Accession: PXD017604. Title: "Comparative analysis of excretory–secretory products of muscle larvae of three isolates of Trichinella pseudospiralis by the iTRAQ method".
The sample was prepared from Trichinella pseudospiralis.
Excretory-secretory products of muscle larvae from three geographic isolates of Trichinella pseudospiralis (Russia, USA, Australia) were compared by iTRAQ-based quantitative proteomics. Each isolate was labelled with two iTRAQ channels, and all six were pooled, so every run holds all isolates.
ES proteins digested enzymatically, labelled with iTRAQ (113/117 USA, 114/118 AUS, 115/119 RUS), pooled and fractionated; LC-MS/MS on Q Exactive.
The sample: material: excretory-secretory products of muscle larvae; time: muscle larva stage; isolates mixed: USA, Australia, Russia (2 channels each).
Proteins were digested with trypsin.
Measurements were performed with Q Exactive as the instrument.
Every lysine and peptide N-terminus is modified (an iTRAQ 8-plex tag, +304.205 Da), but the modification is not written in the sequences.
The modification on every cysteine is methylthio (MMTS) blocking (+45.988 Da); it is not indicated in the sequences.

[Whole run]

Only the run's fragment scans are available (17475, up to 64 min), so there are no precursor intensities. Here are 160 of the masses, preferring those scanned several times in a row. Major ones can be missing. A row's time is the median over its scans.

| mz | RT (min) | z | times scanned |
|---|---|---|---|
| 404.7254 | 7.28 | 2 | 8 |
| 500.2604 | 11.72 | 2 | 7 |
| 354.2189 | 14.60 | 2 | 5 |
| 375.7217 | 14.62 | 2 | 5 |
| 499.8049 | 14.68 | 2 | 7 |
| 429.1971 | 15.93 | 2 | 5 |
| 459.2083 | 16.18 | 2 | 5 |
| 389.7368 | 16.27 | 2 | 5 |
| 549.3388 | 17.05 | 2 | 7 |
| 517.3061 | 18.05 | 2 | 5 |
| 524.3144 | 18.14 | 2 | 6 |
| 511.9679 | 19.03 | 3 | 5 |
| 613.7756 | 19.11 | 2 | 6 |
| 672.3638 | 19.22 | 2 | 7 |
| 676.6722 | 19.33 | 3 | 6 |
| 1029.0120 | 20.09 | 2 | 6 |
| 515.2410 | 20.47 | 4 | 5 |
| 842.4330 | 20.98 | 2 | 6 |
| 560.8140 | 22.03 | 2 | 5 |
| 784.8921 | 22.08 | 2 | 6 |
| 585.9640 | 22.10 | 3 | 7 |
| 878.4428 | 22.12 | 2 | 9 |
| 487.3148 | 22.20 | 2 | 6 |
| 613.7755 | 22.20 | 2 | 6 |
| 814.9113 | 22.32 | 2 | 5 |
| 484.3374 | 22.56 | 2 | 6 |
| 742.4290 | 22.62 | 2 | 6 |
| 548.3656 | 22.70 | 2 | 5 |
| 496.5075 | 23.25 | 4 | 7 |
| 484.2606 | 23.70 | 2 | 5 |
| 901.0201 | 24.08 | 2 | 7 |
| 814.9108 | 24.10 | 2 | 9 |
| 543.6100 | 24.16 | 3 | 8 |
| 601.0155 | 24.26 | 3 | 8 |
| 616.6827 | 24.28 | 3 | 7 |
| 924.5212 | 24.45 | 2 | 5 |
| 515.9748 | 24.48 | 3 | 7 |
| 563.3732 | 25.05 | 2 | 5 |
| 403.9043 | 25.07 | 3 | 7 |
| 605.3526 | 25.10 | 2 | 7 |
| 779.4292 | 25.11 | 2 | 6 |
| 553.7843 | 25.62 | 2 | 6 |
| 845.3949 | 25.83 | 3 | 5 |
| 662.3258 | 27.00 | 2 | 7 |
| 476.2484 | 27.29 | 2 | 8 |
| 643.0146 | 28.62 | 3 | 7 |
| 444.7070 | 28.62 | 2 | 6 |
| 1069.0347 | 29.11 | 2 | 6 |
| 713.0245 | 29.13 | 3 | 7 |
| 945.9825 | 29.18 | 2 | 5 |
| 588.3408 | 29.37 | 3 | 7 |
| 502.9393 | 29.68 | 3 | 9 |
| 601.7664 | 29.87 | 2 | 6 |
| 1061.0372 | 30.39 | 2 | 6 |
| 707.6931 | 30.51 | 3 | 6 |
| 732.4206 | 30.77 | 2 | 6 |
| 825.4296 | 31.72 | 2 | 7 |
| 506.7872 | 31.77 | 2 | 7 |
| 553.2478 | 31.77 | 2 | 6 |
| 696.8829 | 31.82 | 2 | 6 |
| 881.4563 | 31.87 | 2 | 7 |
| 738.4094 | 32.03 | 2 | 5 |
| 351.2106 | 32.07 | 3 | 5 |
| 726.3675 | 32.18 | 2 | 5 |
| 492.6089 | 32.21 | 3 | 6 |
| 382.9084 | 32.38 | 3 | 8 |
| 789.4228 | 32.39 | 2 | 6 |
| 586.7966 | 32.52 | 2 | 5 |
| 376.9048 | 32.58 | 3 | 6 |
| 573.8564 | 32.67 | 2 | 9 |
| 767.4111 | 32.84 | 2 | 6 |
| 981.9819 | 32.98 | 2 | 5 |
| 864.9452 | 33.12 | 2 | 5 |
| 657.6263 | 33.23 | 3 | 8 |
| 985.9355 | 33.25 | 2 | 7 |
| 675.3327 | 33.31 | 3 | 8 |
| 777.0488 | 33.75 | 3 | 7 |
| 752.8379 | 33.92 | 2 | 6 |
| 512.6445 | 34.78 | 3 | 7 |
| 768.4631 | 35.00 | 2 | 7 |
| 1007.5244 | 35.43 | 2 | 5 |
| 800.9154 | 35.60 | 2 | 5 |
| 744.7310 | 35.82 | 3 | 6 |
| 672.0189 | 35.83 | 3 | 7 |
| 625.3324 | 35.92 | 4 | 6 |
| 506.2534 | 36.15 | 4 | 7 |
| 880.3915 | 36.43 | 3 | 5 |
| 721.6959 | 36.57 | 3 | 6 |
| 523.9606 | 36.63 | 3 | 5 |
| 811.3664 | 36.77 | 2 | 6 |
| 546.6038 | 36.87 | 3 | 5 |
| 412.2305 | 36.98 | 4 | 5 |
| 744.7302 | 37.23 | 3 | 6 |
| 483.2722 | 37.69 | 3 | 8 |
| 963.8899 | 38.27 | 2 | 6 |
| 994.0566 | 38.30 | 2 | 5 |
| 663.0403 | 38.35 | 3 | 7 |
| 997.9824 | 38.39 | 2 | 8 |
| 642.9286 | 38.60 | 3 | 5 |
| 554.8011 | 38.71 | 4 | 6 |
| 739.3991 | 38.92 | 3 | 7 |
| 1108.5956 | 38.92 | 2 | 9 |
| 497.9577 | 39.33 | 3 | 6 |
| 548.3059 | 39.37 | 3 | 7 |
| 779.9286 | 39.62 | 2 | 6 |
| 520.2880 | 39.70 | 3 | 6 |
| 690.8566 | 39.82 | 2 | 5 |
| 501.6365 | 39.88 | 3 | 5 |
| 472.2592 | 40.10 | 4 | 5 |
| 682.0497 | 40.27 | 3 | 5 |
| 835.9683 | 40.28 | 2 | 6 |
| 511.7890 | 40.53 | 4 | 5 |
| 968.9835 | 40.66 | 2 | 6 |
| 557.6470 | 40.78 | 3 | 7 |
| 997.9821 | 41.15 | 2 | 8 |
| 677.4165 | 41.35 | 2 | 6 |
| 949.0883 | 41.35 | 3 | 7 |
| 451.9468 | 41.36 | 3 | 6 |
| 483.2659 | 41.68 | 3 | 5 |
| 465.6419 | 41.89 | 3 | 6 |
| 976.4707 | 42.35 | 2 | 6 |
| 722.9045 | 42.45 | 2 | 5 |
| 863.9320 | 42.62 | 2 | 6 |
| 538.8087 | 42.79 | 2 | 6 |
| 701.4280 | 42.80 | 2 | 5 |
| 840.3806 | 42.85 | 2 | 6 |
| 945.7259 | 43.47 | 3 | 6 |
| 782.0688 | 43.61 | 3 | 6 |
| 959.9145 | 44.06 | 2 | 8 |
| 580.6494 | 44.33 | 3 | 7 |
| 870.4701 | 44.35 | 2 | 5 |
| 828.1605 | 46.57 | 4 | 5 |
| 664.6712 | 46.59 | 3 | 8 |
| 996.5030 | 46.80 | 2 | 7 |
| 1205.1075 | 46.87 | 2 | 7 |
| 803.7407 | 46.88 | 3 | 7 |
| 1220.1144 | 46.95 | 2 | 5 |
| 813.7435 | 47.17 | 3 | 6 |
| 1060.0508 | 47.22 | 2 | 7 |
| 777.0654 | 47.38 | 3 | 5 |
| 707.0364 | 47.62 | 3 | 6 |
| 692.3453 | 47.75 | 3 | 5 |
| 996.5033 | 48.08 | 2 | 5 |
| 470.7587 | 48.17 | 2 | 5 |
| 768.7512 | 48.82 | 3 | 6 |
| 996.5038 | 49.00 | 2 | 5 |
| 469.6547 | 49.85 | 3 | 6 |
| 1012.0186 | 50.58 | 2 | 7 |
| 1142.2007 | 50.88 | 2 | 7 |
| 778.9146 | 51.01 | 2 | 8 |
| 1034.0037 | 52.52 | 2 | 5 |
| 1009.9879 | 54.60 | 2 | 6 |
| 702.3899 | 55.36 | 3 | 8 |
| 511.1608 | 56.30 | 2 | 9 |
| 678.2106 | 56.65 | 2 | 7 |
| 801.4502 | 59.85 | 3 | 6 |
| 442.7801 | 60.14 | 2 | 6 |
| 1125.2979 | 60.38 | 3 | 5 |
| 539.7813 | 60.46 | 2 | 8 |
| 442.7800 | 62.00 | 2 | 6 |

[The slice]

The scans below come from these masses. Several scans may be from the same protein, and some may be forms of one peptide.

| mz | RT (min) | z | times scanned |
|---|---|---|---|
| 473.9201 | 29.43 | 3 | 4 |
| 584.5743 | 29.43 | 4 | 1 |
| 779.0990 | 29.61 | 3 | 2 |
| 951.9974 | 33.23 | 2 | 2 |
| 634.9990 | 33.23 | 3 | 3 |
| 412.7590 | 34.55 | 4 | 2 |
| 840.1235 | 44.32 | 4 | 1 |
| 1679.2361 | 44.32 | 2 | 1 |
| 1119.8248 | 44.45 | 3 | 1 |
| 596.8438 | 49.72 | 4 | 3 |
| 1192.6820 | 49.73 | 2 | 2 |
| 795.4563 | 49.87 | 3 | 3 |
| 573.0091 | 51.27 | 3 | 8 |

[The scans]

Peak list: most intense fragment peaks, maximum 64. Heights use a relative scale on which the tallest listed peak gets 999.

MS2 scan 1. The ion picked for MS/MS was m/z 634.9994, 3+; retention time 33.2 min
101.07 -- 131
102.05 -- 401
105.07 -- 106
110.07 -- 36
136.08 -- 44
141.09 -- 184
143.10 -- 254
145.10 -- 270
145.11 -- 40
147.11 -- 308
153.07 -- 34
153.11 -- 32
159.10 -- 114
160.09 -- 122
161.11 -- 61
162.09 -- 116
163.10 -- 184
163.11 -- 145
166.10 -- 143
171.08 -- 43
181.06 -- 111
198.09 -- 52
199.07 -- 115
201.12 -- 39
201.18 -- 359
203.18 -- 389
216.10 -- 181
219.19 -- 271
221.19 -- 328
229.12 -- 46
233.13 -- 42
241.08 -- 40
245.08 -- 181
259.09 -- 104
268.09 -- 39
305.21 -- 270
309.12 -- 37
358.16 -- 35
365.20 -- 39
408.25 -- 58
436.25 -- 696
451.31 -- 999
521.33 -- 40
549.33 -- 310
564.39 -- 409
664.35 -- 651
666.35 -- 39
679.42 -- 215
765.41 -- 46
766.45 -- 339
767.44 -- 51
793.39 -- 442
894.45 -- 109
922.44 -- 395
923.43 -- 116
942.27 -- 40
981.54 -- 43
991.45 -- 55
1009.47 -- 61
Best match: MLDEESQSDLK
Match probability: 0.99
Matched peaks: y(1)+ (451.31) | y(2)+ (564.39) | y(3)+ (679.42) | y(4)+ (766.45) | y(6)+ (981.54) | b(1)+ (436.25) | b(2)+ (549.33) | b(3)+ (664.35) | b(4)+ (793.39) | b(5)+ (922.44) | b(6)+ (1009.47) | b(6)-H2O+ (991.45) | a(1)+ (408.25) | a(2)+ (521.33) | internal-LD (229.12) | internal-EE-H2O (241.08) | internal-DE (245.08) | internal-EE (259.09) | imm Q (101.07) | imm E (102.05) | cleaved tag (305.21)

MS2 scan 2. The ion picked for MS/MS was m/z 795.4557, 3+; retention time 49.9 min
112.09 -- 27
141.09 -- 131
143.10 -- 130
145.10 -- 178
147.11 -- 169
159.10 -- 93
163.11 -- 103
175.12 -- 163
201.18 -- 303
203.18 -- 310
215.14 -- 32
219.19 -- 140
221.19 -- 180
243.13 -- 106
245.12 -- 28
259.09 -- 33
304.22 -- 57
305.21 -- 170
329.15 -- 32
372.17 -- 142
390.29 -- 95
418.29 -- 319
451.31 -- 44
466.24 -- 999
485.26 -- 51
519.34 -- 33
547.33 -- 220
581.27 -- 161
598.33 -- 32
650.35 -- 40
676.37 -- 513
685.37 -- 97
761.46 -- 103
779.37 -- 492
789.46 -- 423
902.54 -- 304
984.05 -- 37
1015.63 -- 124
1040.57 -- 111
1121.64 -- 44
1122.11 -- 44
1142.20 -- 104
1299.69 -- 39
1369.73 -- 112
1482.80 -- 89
Best match: LEEIIIASKPTN(+0.98)GFSR
Match probability: 0.99
Matched peaks: y(1)+ (175.12) | y(4)+ (466.24) | y(5)+ (581.27) | y(7)+ (779.37) | y(10)+ (1369.73) | y(10)++ (685.37) | y(11)+ (1482.80) | y(15)++ (984.05) | b(1)+ (418.29) | b(2)+ (547.33) | b(3)+ (676.37) | b(4)+ (789.46) | b(5)+ (902.54) | b(6)+ (1015.63) | y(2)-NH3+ (245.12) | a(1)+ (390.29) | a(2)+ (519.34) | a(4)+ (761.46) | internal-EI-CO (215.14) | internal-EI (243.13) | internal-EE (259.09) | internal-EEI (372.17) | internal-EEII (485.26) | imm R-NH3 (112.09)

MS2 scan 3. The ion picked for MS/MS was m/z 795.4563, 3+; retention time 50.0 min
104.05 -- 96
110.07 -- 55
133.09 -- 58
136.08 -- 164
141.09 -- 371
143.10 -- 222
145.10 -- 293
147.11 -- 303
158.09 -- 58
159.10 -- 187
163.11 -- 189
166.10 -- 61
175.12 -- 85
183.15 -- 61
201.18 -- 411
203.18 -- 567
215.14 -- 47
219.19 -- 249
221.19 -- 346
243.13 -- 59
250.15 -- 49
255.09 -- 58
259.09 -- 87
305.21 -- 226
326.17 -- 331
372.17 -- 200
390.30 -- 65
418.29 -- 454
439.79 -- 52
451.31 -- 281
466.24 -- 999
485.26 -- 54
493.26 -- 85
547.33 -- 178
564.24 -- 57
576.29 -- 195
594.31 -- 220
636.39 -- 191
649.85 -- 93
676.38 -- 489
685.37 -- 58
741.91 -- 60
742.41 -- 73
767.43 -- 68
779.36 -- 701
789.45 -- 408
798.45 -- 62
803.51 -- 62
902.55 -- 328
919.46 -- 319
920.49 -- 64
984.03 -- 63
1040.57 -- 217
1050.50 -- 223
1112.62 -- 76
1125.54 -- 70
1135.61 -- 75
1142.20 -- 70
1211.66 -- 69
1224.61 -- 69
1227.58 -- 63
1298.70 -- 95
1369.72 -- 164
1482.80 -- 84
Same precursor as scan 2 and at about the same time. Shared peaks include scan 2's b(5)+, y(1)+, y(4)+, y(7)+, y(10)+, y(10)++, y(11)+ and y(15)++.
Best match: LEEIIIASKPTN(+0.98)GFSR
Match probability: 0.98
Matched peaks: y(1)+ (175.12) | y(4)+ (466.24) | y(7)+ (779.36) | y(8)+ (1211.66) | y(9)+ (1298.70) | y(9)++ (649.85) | y(10)+ (1369.72) | y(10)++ (685.37) | y(11)+ (1482.80) | y(11)++ (741.91) | y(12)++ (798.45) | y(15)++ (984.03) | b(1)+ (418.29) | b(2)+ (547.33) | b(3)+ (676.38) | b(4)+ (789.45) | b(5)+ (902.55) | b(9)++ (803.51) | y(1)-NH3+ (158.09) | y(5)-NH3+ (564.24) | a(1)+ (390.30) | internal-EEI (372.17) | internal-EEII (485.26) | y(11)++ isotope (742.41)

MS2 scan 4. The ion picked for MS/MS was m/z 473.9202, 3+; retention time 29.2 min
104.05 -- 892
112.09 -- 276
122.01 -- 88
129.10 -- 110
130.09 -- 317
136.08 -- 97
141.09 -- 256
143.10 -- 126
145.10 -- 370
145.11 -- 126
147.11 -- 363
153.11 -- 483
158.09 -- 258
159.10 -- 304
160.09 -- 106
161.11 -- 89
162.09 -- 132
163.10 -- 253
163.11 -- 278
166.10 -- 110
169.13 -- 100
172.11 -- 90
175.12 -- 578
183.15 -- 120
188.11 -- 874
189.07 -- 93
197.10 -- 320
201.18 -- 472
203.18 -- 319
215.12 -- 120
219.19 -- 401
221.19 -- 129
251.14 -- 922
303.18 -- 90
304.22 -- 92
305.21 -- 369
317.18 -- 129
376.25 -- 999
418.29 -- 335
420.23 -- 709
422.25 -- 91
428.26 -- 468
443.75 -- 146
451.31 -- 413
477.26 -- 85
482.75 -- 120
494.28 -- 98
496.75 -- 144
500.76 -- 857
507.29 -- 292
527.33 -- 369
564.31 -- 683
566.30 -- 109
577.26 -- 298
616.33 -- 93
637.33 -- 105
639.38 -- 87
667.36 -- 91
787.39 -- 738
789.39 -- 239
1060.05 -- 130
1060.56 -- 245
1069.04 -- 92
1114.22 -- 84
Best match: N(+0.98)GRPLCPVGR
Match probability: 0.99
Matched peaks: y(1)+ (175.12) | y(4)+ (428.26) | y(5)+ (577.26) | y(7)+ (787.39) | y(9)++ (500.76) | b(1)+ (420.23) | b(2)+ (477.26) | b(3)++ (317.18) | b(5)++ (422.25) | b(6)++ (496.75) | y(1)-NH3+ (158.09) | b(3)-NH3+ (616.33) | imm R-NH3 (112.09) | cleaved tag (305.21)

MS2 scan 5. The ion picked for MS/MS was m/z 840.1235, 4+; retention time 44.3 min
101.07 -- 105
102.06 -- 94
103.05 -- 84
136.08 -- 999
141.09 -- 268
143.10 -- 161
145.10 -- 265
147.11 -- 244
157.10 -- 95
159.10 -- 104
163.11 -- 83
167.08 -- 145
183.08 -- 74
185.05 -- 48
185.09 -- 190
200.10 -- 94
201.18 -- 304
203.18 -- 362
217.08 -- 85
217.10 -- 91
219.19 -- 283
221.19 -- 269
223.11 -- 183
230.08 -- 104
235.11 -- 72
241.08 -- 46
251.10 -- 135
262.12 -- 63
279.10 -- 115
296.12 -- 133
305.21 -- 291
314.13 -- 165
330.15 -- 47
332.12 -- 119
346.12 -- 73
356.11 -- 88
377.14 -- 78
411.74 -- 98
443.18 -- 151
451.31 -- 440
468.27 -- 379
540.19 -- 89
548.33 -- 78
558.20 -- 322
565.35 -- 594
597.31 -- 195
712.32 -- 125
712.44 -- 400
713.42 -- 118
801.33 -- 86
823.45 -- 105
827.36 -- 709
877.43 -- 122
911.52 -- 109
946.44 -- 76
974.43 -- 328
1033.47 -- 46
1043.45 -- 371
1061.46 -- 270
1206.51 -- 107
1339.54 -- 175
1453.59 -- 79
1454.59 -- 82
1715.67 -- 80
Best match: YEDDFSYDNFDPSEEDSSAQFNK
Match probability: 0.99
Matched peaks: y(1)+ (451.31) | y(2)+ (565.35) | y(5)+ (911.52) | b(1)+ (468.27) | b(2)+ (597.31) | b(3)+ (712.32) | b(4)+ (827.36) | b(5)+ (974.43) | b(6)+ (1061.46) | b(8)+ (1339.54) | b(9)+ (1453.59) | b(11)+ (1715.67) | y(2)-NH3+ (548.33) | y(4)-NH3+ (823.45) | b(6)-H2O+ (1043.45) | b(7)-H2O+ (1206.51) | a(5)+ (946.44) | a(6)+ (1033.47) | internal-PS-CO (157.10) | internal-PS (185.09) | internal-AQ (200.10) | internal-SE (217.08) | internal-SY-CO (223.11) | internal-DN (230.08) | internal-FS (235.11) | internal-SY (251.10) | internal-NF (262.12) | internal-SEE (346.12) | internal-DNF (377.14) | imm Q (101.07) | imm E (102.06) | imm Y (136.08) | cleaved tag (305.21) | b(9)+ isotope (1454.59)

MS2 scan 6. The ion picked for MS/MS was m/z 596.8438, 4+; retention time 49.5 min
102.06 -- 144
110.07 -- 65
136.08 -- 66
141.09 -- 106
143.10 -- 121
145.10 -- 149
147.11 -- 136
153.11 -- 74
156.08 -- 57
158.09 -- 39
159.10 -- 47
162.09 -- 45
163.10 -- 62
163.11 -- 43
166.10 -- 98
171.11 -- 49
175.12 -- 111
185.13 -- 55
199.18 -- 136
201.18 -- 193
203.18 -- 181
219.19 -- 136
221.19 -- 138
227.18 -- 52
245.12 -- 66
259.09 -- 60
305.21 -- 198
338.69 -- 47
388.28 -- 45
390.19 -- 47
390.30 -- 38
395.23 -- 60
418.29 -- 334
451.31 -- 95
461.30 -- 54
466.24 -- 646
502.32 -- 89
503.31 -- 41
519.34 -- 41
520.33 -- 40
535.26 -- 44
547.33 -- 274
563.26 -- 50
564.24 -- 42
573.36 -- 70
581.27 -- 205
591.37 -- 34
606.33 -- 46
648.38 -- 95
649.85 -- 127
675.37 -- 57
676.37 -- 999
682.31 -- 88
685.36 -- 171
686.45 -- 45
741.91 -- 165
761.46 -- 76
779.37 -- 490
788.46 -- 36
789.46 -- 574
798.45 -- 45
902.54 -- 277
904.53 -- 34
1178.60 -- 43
The same neutral mass as scan 2, at another charge and at about the same time. Recurring here: scan 2's b(3)+, b(4)+, b(5)+, y(1)+, y(4)+, y(5)+, y(7)+ and y(10)++.
Best match: LEEIIIASKPTN(+0.98)GFSR
Match probability: 0.99
Matched peaks: y(1)+ (175.12) | y(4)+ (466.24) | y(5)+ (581.27) | y(6)+ (682.31) | y(7)+ (779.37) | y(7)++ (390.19) | y(8)++ (606.33) | y(9)++ (649.85) | y(10)++ (685.36) | y(11)++ (741.91) | y(12)++ (798.45) | b(1)+ (418.29) | b(2)+ (547.33) | b(3)+ (676.37) | b(4)+ (789.46) | b(5)+ (902.54) | y(1)-NH3+ (158.09) | y(2)-NH3+ (245.12) | y(5)-H2O+ (563.26) | y(5)-NH3+ (564.24) | a(1)+ (390.30) | a(2)+ (519.34) | a(3)+ (648.38) | a(4)+ (761.46) | internal-IA (185.13) | internal-II-CO (199.18) | internal-II (227.18) | internal-EE (259.09) | internal-SK-H2O (502.32) | internal-SK (520.33) | internal-ASK-H2O (573.36) | internal-ASK (591.37) | imm E (102.06)

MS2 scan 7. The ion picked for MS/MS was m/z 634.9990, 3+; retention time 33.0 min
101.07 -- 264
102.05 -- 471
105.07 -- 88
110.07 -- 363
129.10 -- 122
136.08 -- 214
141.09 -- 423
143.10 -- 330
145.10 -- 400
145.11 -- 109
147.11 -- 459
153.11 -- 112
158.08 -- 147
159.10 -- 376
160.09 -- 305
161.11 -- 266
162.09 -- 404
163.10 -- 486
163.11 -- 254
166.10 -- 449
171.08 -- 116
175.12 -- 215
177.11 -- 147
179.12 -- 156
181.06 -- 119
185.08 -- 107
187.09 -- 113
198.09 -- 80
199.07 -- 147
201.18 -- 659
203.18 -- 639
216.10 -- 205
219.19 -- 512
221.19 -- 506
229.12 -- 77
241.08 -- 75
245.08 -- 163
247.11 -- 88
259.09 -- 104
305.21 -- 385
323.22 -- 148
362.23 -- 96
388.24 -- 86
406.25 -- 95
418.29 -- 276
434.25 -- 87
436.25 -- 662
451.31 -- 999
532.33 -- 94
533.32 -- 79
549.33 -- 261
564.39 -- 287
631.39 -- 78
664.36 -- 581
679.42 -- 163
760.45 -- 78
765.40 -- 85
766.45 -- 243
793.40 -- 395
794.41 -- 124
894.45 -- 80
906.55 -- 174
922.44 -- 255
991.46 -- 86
The same precursor as scan 1 and at about the same time. Shared peaks include that scan's b(2)+, b(3)+, b(4)+, b(5)+, y(1)+, y(2)+, y(3)+ and y(4)+.
Best match: MLDEESQSDLK
Match probability: 0.99
Matched peaks: y(1)+ (451.31) | y(2)+ (564.39) | y(3)+ (679.42) | y(4)+ (766.45) | b(1)+ (436.25) | b(2)+ (549.33) | b(3)+ (664.36) | b(4)+ (793.40) | b(5)+ (922.44) | b(6)-H2O+ (991.46) | a(4)+ (765.40) | imm Q (101.07) | imm E (102.05) | cleaved tag (305.21)

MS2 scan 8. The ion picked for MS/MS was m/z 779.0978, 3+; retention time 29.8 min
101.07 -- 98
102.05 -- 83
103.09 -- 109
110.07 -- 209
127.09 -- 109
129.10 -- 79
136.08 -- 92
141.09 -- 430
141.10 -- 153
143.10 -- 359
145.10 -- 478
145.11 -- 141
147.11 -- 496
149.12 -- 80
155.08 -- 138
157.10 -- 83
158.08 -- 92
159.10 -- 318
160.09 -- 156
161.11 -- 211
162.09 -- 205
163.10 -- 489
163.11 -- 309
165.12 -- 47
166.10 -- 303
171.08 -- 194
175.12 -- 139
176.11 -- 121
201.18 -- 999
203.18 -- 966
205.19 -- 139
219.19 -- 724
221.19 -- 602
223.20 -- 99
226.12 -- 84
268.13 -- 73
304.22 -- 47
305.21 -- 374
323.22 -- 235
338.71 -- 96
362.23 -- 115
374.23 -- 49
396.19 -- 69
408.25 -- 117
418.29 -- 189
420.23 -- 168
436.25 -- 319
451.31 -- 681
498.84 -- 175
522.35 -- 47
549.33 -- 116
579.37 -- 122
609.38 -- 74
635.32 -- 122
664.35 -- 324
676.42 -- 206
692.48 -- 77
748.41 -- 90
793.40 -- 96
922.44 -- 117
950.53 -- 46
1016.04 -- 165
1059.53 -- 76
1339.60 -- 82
Compared with scan 1, the neutral mass is about 432.30 Da heavier. Shared peaks include that scan's b(1)+, b(2)+, b(3)+, b(4)+, b(5)+ and y(1)+.
Best match: MLDEESQSDLKK
Match probability: 0.90
Matched peaks: y(1)+ (451.31) | y(3)++ (498.84) | y(11)++ (950.53) | b(1)+ (436.25) | b(2)+ (549.33) | b(3)+ (664.35) | b(4)+ (793.40) | b(5)+ (922.44) | b(9)+ (1339.60) | a(1)+ (408.25) | imm Q (101.07) | imm E (102.05)

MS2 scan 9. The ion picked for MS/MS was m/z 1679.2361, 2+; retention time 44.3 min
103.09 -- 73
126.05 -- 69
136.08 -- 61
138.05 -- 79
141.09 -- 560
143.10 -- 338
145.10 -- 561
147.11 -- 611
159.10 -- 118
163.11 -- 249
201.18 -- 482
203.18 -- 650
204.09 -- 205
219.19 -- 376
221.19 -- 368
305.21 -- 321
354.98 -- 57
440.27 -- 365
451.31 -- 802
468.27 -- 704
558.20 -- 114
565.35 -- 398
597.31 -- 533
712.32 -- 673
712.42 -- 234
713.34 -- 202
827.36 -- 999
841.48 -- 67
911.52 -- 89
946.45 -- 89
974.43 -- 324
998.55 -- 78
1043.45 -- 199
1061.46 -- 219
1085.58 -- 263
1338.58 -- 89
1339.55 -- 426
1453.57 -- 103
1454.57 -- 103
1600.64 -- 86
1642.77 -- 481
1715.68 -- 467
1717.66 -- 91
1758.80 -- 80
The same neutral mass as scan 5, in a different charge state and at about the same time. The peaks in common include scan 5's b(5)+, b(6)+, b(8)+, b(9)+, b(11)+, y(1)+, y(2)+ and y(5)+.
Best match: YEDDFSYDNFDPSEEDSSAQFNK
Match probability: 0.99
Matched peaks: y(1)+ (451.31) | y(2)+ (565.35) | y(3)+ (712.42) | y(5)+ (911.52) | y(6)+ (998.55) | y(7)+ (1085.58) | y(12)+ (1642.77) | b(1)+ (468.27) | b(2)+ (597.31) | b(4)+ (827.36) | b(5)+ (974.43) | b(6)+ (1061.46) | b(8)+ (1339.55) | b(9)+ (1453.57) | b(10)+ (1600.64) | b(11)+ (1715.68) | b(6)-H2O+ (1043.45) | a(1)+ (440.27) | internal-PSEED (558.20) | imm Y (136.08) | b(9)+ isotope (1454.57)

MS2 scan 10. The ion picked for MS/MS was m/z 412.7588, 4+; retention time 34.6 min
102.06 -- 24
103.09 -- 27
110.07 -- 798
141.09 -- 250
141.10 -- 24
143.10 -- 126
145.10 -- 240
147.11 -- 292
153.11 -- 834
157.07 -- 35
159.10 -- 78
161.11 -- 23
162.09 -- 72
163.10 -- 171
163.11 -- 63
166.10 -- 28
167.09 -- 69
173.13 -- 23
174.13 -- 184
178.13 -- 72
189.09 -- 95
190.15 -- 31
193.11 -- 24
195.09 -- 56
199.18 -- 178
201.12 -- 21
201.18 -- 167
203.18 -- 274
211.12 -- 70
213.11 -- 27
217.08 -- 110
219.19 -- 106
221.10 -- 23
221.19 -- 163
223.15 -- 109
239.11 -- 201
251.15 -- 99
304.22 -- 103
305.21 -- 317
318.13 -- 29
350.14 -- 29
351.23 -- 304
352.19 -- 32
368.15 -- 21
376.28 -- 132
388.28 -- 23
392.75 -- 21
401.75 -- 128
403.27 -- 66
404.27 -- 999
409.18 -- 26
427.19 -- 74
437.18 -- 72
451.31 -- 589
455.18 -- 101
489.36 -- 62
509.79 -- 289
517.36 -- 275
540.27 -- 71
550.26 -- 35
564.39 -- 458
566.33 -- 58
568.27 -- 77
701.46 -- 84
Best match: VLISETHLK
Match probability: 0.99
Matched peaks: y(1)+ (451.31) | y(2)+ (564.39) | y(3)+ (701.46) | y(3)++ (351.23) | y(4)++ (401.75) | y(6)++ (509.79) | y(7)++ (566.33) | b(1)+ (404.27) | b(2)+ (517.36) | y(4)-H2O++ (392.75) | a(1)+ (376.28) | a(2)+ (489.36) | internal-SE-CO (189.09) | internal-TH-CO (211.12) | internal-SE (217.08) | internal-TH-H2O (221.10) | internal-HL-CO (223.15) | internal-TH (239.11) | internal-HL (251.15) | internal-ETH-H2O (350.14) | internal-ETH (368.15) | internal-SETH (455.18) | imm E (102.06) | imm H (110.07) | cleaved tag (305.21)

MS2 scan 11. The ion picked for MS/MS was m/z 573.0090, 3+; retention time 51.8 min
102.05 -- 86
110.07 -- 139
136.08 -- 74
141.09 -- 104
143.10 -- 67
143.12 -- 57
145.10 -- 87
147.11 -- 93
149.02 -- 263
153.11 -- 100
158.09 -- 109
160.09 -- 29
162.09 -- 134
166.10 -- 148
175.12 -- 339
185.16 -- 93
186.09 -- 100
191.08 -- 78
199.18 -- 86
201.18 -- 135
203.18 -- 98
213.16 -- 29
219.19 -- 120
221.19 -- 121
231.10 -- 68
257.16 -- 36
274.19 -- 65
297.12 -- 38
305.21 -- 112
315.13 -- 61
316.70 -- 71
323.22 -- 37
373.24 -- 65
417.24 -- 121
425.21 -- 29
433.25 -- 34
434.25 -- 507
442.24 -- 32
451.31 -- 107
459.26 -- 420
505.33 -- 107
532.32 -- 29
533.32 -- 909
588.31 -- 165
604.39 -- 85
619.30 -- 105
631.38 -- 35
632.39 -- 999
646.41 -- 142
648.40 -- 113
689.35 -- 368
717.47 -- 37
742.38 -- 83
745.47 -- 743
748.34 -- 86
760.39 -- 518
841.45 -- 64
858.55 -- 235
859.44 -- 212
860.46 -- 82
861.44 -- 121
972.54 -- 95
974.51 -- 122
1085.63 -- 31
Best match: none found

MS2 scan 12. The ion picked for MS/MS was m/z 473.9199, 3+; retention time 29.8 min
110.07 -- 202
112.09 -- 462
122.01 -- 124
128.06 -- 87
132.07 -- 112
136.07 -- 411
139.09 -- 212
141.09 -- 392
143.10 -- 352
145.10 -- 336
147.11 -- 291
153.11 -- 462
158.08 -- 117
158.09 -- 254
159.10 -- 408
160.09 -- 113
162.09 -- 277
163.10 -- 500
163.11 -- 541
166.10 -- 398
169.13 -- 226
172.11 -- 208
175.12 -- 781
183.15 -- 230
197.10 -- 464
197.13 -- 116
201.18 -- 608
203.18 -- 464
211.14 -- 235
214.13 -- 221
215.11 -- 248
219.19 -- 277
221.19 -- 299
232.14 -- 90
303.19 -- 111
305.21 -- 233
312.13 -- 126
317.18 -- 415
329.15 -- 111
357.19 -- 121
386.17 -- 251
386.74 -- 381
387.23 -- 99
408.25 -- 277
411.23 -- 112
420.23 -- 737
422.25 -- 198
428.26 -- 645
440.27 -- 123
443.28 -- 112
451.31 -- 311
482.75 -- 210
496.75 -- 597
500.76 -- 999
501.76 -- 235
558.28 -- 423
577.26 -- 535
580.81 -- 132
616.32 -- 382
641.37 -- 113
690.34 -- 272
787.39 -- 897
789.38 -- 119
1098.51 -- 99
The same precursor as scan 4. Shared peaks include that scan's b(3)++, b(5)++, b(6)++, y(1)+, y(4)+, y(5)+, y(7)+ and y(9)++.
Best match: N(+0.98)GRPLCPVGR
Match probability: 0.99
Matched peaks: y(1)+ (175.12) | y(2)+ (232.14) | y(4)+ (428.26) | y(5)+ (577.26) | y(6)+ (690.34) | y(7)+ (787.39) | y(9)++ (500.76) | b(1)+ (420.23) | b(3)++ (317.18) | b(5)++ (422.25) | b(6)++ (496.75) | y(1)-NH3+ (158.09) | y(2)-H2O+ (214.13) | y(2)-NH3+ (215.11) | y(4)-NH3+ (411.23) | b(4)-NH3++ (357.19) | imm R-NH3 (112.09)

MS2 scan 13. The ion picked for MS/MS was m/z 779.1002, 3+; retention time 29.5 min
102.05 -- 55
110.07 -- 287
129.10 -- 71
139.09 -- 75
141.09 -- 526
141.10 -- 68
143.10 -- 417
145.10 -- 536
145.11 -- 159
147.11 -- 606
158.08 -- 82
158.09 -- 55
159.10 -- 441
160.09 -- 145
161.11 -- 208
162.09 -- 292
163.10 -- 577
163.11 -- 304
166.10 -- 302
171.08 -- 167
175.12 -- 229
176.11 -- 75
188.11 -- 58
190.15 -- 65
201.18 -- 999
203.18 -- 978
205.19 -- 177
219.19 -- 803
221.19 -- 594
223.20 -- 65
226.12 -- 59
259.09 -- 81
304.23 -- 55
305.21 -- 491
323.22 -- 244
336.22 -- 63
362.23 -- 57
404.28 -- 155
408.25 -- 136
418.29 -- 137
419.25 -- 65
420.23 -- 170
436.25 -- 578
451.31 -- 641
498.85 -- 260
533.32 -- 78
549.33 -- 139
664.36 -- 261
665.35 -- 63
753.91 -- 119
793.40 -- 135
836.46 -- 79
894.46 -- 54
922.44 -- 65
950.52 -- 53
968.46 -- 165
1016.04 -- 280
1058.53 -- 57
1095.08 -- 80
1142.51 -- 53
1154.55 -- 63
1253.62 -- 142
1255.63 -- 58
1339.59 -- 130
Same precursor as scan 8 and at about the same time. The peaks in common include that scan's b(2)+, b(3)+, b(4)+, b(5)+, b(9)+, y(1)+, y(3)++ and y(11)++.
Best match: MLDEESQSDLKK
Match probability: 0.99
Matched peaks: y(1)+ (451.31) | y(3)++ (498.85) | y(9)++ (836.46) | y(11)++ (950.52) | b(1)+ (436.25) | b(2)+ (549.33) | b(3)+ (664.36) | b(4)+ (793.40) | b(5)+ (922.44) | b(9)+ (1339.59) | a(1)+ (408.25) | imm E (102.05) | cleaved tag (305.21)

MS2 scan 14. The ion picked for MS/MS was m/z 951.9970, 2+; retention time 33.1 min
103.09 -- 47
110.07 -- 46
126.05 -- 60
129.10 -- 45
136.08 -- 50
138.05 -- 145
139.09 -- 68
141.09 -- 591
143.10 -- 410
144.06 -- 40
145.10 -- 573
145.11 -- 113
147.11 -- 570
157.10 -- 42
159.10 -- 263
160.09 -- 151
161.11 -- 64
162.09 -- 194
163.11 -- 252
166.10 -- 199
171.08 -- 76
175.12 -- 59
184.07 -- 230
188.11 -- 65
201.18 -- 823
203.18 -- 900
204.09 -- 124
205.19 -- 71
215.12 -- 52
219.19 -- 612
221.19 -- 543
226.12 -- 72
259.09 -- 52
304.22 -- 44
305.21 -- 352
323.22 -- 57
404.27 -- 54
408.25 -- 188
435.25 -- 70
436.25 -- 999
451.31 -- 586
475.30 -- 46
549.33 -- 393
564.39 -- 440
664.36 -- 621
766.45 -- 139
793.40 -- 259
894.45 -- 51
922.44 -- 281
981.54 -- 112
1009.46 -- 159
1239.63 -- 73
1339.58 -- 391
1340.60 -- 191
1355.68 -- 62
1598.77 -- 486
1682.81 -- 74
The same neutral mass as scan 1, in a different charge state and at about the same time. The peaks in common include scan 1's b(3)+, b(4)+, b(5)+, b(6)+, y(1)+, y(2)+, y(4)+ and y(6)+.
Best match: MLDEESQSDLK
Match probability: 0.99
Matched peaks: y(1)+ (451.31) | y(2)+ (564.39) | y(4)+ (766.45) | y(6)+ (981.54) | y(8)+ (1239.63) | b(1)+ (436.25) | b(2)+ (549.33) | b(3)+ (664.36) | b(4)+ (793.40) | b(5)+ (922.44) | b(6)+ (1009.46) | b(9)+ (1339.58) | a(1)+ (408.25)

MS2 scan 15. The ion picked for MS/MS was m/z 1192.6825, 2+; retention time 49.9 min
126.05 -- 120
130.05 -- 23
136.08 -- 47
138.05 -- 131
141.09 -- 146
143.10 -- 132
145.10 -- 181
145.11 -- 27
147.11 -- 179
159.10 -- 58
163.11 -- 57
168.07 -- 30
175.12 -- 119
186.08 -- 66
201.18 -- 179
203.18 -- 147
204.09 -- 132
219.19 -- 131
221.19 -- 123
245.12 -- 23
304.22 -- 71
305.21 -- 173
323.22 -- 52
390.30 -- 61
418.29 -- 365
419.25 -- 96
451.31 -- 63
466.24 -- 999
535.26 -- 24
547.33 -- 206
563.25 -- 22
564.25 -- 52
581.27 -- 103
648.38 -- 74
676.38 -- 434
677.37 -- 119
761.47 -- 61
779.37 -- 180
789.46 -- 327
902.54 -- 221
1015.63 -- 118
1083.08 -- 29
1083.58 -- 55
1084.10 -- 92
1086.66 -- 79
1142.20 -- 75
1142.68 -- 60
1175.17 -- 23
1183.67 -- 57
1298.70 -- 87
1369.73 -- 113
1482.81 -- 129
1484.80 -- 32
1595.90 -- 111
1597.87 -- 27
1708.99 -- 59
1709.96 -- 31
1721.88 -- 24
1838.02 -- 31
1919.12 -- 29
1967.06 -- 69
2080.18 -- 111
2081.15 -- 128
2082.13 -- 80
Same neutral mass as scan 3, at another charge and at about the same time. Shared peaks include that scan's b(4)+, b(5)+, y(1)+, y(4)+, y(7)+, y(9)+, y(10)+ and y(11)+.
Best match: LEEIIIASKPTN(+0.98)GFSR
Match probability: 0.99
Matched peaks: y(1)+ (175.12) | y(4)+ (466.24) | y(5)+ (581.27) | y(7)+ (779.37) | y(9)+ (1298.70) | y(10)+ (1369.73) | y(11)+ (1482.81) | y(12)+ (1595.90) | y(13)+ (1708.99) | y(14)+ (1838.02) | y(15)+ (1967.06) | b(1)+ (418.29) | b(2)+ (547.33) | b(3)+ (676.38) | b(4)+ (789.46) | b(5)+ (902.54) | b(6)+ (1015.63) | b(7)+ (1086.66) | b(12)+ (1919.12) | y(2)-NH3+ (245.12) | y(5)-H2O+ (563.25) | y(5)-NH3+ (564.25) | a(1)+ (390.30) | a(3)+ (648.38) | a(4)+ (761.47) | parent-H2O++ (1183.67)

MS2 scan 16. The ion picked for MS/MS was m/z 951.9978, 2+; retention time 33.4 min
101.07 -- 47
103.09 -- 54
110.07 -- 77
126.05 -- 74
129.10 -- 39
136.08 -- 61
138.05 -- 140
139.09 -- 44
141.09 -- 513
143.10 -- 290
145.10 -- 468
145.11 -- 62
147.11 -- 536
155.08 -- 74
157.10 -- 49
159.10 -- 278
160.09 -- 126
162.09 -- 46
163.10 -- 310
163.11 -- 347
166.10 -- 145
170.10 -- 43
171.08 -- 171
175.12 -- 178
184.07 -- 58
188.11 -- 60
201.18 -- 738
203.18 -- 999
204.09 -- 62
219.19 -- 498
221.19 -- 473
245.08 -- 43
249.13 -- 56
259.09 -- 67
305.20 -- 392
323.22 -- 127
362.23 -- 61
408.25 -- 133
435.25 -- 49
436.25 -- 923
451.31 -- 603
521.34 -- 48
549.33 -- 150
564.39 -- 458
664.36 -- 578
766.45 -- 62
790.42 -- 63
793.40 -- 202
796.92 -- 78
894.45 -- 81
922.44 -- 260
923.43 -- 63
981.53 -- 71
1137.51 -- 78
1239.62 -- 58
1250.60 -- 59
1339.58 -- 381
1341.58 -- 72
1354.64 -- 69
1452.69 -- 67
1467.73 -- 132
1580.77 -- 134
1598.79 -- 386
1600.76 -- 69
The same precursor as scan 14 and at about the same time. The peaks in common include that scan's b(3)+, b(4)+, b(5)+, b(9)+, y(1)+, y(2)+, y(4)+ and y(8)+.
Best match: MLDEESQSDLK
Match probability: 0.99
Matched peaks: y(1)+ (451.31) | y(2)+ (564.39) | y(4)+ (766.45) | y(8)+ (1239.62) | y(9)+ (1354.64) | y(10)+ (1467.73) | b(1)+ (436.25) | b(2)+ (549.33) | b(3)+ (664.36) | b(4)+ (793.40) | b(5)+ (922.44) | b(7)+ (1137.51) | b(9)+ (1339.58) | a(1)+ (408.25) | a(2)+ (521.34) | imm Q (101.07)

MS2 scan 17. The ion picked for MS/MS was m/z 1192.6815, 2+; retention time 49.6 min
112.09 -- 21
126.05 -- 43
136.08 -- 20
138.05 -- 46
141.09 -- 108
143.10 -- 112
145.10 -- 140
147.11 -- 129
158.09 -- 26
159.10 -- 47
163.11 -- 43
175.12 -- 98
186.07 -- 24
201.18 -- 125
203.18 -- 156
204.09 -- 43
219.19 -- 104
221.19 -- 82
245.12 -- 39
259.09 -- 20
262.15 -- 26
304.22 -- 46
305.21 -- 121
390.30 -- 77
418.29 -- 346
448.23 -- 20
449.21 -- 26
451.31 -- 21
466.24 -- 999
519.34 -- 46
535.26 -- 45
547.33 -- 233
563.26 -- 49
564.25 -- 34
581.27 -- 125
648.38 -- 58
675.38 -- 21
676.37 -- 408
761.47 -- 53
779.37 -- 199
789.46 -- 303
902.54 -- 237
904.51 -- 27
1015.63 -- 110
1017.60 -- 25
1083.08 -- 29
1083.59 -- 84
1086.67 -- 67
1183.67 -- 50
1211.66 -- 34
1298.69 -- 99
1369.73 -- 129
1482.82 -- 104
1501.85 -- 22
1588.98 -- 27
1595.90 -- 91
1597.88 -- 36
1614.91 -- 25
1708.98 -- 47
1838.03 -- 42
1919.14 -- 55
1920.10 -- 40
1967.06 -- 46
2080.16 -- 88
The same neutral mass as scan 3, at another charge and at about the same time. The peaks in common include that scan's b(5)+, y(1)+, y(4)+, y(7)+, y(8)+, y(9)+, y(10)+ and y(11)+.
Best match: LEEIIIASKPTN(+0.98)GFSR
Match probability: 0.99
Matched peaks: y(1)+ (175.12) | y(2)+ (262.15) | y(4)+ (466.24) | y(5)+ (581.27) | y(7)+ (779.37) | y(8)+ (1211.66) | y(9)+ (1298.69) | y(10)+ (1369.73) | y(11)+ (1482.82) | y(12)+ (1595.90) | y(13)+ (1708.98) | y(14)+ (1838.03) | y(15)+ (1967.06) | b(1)+ (418.29) | b(2)+ (547.33) | b(3)+ (676.37) | b(4)+ (789.46) | b(5)+ (902.54) | b(6)+ (1015.63) | b(7)+ (1086.67) | b(12)+ (1919.14) | y(1)-NH3+ (158.09) | y(2)-NH3+ (245.12) | y(4)-H2O+ (448.23) | y(4)-NH3+ (449.21) | y(5)-H2O+ (563.26) | y(5)-NH3+ (564.25) | b(9)-NH3+ (1588.98) | a(1)+ (390.30) | a(2)+ (519.34) | a(3)+ (648.38) | a(4)+ (761.47) | parent-H2O++ (1183.67) | internal-EE (259.09) | imm R-NH3 (112.09)

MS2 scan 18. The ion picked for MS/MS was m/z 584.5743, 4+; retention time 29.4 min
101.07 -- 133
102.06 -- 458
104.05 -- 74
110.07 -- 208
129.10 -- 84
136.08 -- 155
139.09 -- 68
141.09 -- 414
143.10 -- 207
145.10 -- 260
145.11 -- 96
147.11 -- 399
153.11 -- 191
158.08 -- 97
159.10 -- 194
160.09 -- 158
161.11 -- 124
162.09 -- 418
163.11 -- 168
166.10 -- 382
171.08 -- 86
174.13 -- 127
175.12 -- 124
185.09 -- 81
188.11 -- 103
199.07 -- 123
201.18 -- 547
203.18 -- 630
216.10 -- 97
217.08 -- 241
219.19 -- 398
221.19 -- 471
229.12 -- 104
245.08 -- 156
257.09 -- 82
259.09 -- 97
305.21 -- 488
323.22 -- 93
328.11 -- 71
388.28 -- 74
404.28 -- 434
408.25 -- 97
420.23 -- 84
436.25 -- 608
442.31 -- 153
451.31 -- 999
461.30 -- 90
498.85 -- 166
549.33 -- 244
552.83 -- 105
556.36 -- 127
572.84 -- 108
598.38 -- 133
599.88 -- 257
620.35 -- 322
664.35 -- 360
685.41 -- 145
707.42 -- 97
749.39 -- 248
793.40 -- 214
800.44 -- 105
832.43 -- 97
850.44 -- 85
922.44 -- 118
The same neutral mass as scan 8, at another charge and at about the same time. The peaks in common include that scan's b(1)+, b(2)+, b(3)+, b(4)+, b(5)+, y(1)+ and y(3)++.
Best match: MLDEESQSDLKK
Match probability: 0.99
Matched peaks: y(1)+ (451.31) | y(2)++ (442.31) | y(3)++ (498.85) | y(4)++ (556.36) | y(5)++ (599.88) | y(7)++ (707.42) | b(1)+ (436.25) | b(2)+ (549.33) | b(3)+ (664.35) | b(4)+ (793.40) | b(5)+ (922.44) | a(1)+ (408.25) | imm Q (101.07) | imm E (102.06) | imm M (104.05) | cleaved tag (305.21)

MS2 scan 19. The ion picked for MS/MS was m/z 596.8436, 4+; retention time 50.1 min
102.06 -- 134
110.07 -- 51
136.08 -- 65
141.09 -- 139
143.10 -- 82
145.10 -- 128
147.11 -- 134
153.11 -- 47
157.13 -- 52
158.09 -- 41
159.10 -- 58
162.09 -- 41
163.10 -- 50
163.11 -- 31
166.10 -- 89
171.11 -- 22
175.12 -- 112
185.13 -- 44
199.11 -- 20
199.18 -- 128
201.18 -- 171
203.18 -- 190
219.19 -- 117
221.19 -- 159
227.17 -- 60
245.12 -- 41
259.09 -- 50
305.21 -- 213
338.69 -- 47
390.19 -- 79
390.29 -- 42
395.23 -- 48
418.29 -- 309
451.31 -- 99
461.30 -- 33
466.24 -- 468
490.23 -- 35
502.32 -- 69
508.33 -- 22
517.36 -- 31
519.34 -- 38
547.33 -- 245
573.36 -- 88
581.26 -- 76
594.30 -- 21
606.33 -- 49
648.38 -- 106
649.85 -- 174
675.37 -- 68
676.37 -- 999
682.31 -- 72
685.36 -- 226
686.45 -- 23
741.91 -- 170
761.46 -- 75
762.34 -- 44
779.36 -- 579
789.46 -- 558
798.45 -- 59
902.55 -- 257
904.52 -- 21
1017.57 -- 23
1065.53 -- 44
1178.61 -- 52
The same neutral mass as scan 2, at another charge and at about the same time. The peaks in common include that scan's b(3)+, b(4)+, b(5)+, y(1)+, y(4)+, y(5)+, y(7)+ and y(10)++.
Best match: LEEIIIASKPTN(+0.98)GFSR
Match probability: 0.99
Matched peaks: y(1)+ (175.12) | y(4)+ (466.24) | y(5)+ (581.26) | y(6)+ (682.31) | y(7)+ (779.36) | y(7)++ (390.19) | y(8)++ (606.33) | y(9)++ (649.85) | y(10)++ (685.36) | y(11)++ (741.91) | y(12)++ (798.45) | b(1)+ (418.29) | b(2)+ (547.33) | b(3)+ (676.37) | b(4)+ (789.46) | b(5)+ (902.55) | y(1)-NH3+ (158.09) | y(2)-NH3+ (245.12) | y(7)-NH3+ (762.34) | a(1)+ (390.29) | a(2)+ (519.34) | a(3)+ (648.38) | a(4)+ (761.46) | internal-IA-CO (157.13) | internal-PT-CO (171.11) | internal-IA (185.13) | internal-PT (199.11) | internal-II-CO (199.18) | internal-II (227.17) | internal-EE (259.09) | imm E (102.06)

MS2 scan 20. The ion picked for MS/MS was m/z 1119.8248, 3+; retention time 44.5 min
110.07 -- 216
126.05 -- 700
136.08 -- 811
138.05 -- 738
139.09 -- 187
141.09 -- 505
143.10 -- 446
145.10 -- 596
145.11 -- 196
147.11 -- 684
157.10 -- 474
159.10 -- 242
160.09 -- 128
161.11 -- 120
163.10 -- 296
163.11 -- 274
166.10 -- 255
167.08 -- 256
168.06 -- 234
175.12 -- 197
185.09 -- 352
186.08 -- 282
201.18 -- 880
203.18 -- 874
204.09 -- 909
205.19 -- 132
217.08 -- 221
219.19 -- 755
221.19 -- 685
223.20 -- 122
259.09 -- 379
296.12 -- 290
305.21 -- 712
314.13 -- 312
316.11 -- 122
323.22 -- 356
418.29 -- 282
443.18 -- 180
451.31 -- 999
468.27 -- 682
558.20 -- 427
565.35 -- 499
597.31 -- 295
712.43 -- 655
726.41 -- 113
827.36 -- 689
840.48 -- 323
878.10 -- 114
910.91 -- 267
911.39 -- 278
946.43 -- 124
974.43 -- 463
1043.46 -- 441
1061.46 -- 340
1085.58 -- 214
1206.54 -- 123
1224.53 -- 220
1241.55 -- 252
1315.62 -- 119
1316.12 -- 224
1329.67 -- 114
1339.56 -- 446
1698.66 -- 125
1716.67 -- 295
Same neutral mass as scan 9, in a different charge state and at about the same time. The peaks in common include scan 9's b(4)+, b(5)+, b(6)+, b(8)+, y(1)+, y(2)+, y(3)+ and y(7)+.
Best match: YEDDFSYDNFDPSEEDSSAQFNK
Match probability: 0.99
Matched peaks: y(1)+ (451.31) | y(2)+ (565.35) | y(3)+ (712.43) | y(4)+ (840.48) | y(7)+ (1085.58) | y(9)+ (1329.67) | b(1)+ (468.27) | b(2)+ (597.31) | b(4)+ (827.36) | b(5)+ (974.43) | b(6)+ (1061.46) | b(7)+ (1224.53) | b(8)+ (1339.56) | b(6)-H2O+ (1043.46) | b(7)-H2O+ (1206.54) | b(11)-NH3+ (1698.66) | a(5)+ (946.43) | imm Y (136.08)

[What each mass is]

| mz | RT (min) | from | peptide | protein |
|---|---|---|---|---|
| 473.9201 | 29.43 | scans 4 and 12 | N(+0.98)GRPLCPVGR | NUDT9 |
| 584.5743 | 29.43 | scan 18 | MLDEESQSDLKK | NUDT9 |
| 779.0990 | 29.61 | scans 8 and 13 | MLDEESQSDLKK | NUDT9 |
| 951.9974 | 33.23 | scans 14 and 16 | MLDEESQSDLK | NUDT9 |
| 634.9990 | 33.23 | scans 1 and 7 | MLDEESQSDLK | NUDT9 |
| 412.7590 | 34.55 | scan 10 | VLISETHLK | NUDT9 |
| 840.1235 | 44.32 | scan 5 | YEDDFSYDNFDPSEEDSSAQFNK | NUDT9 |
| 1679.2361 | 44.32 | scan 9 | YEDDFSYDNFDPSEEDSSAQFNK | NUDT9 |
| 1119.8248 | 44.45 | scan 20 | YEDDFSYDNFDPSEEDSSAQFNK | NUDT9 |
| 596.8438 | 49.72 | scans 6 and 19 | LEEIIIASKPTN(+0.98)GFSR | NUDT9 |
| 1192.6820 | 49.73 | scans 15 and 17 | LEEIIIASKPTN(+0.98)GFSR | NUDT9 |
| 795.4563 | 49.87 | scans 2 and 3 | LEEIIIASKPTN(+0.98)GFSR | NUDT9 |
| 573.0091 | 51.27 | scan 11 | not assigned | - |

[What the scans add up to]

- Scans 1, 2, 3, 4, 5, 6, 7, 8, 9, 10, 12, 13, 14, 15, 16, 17, 18, 19 and 20: 6 peptides of ADP-ribose pyrophosphatase, mitochondrial (NUDT9, A0A0V1FPS7). These scans cover residues 1072-1080, 1097-1119, 1137-1146, 1207-1222 and 1288-1299 of its 1382 residues.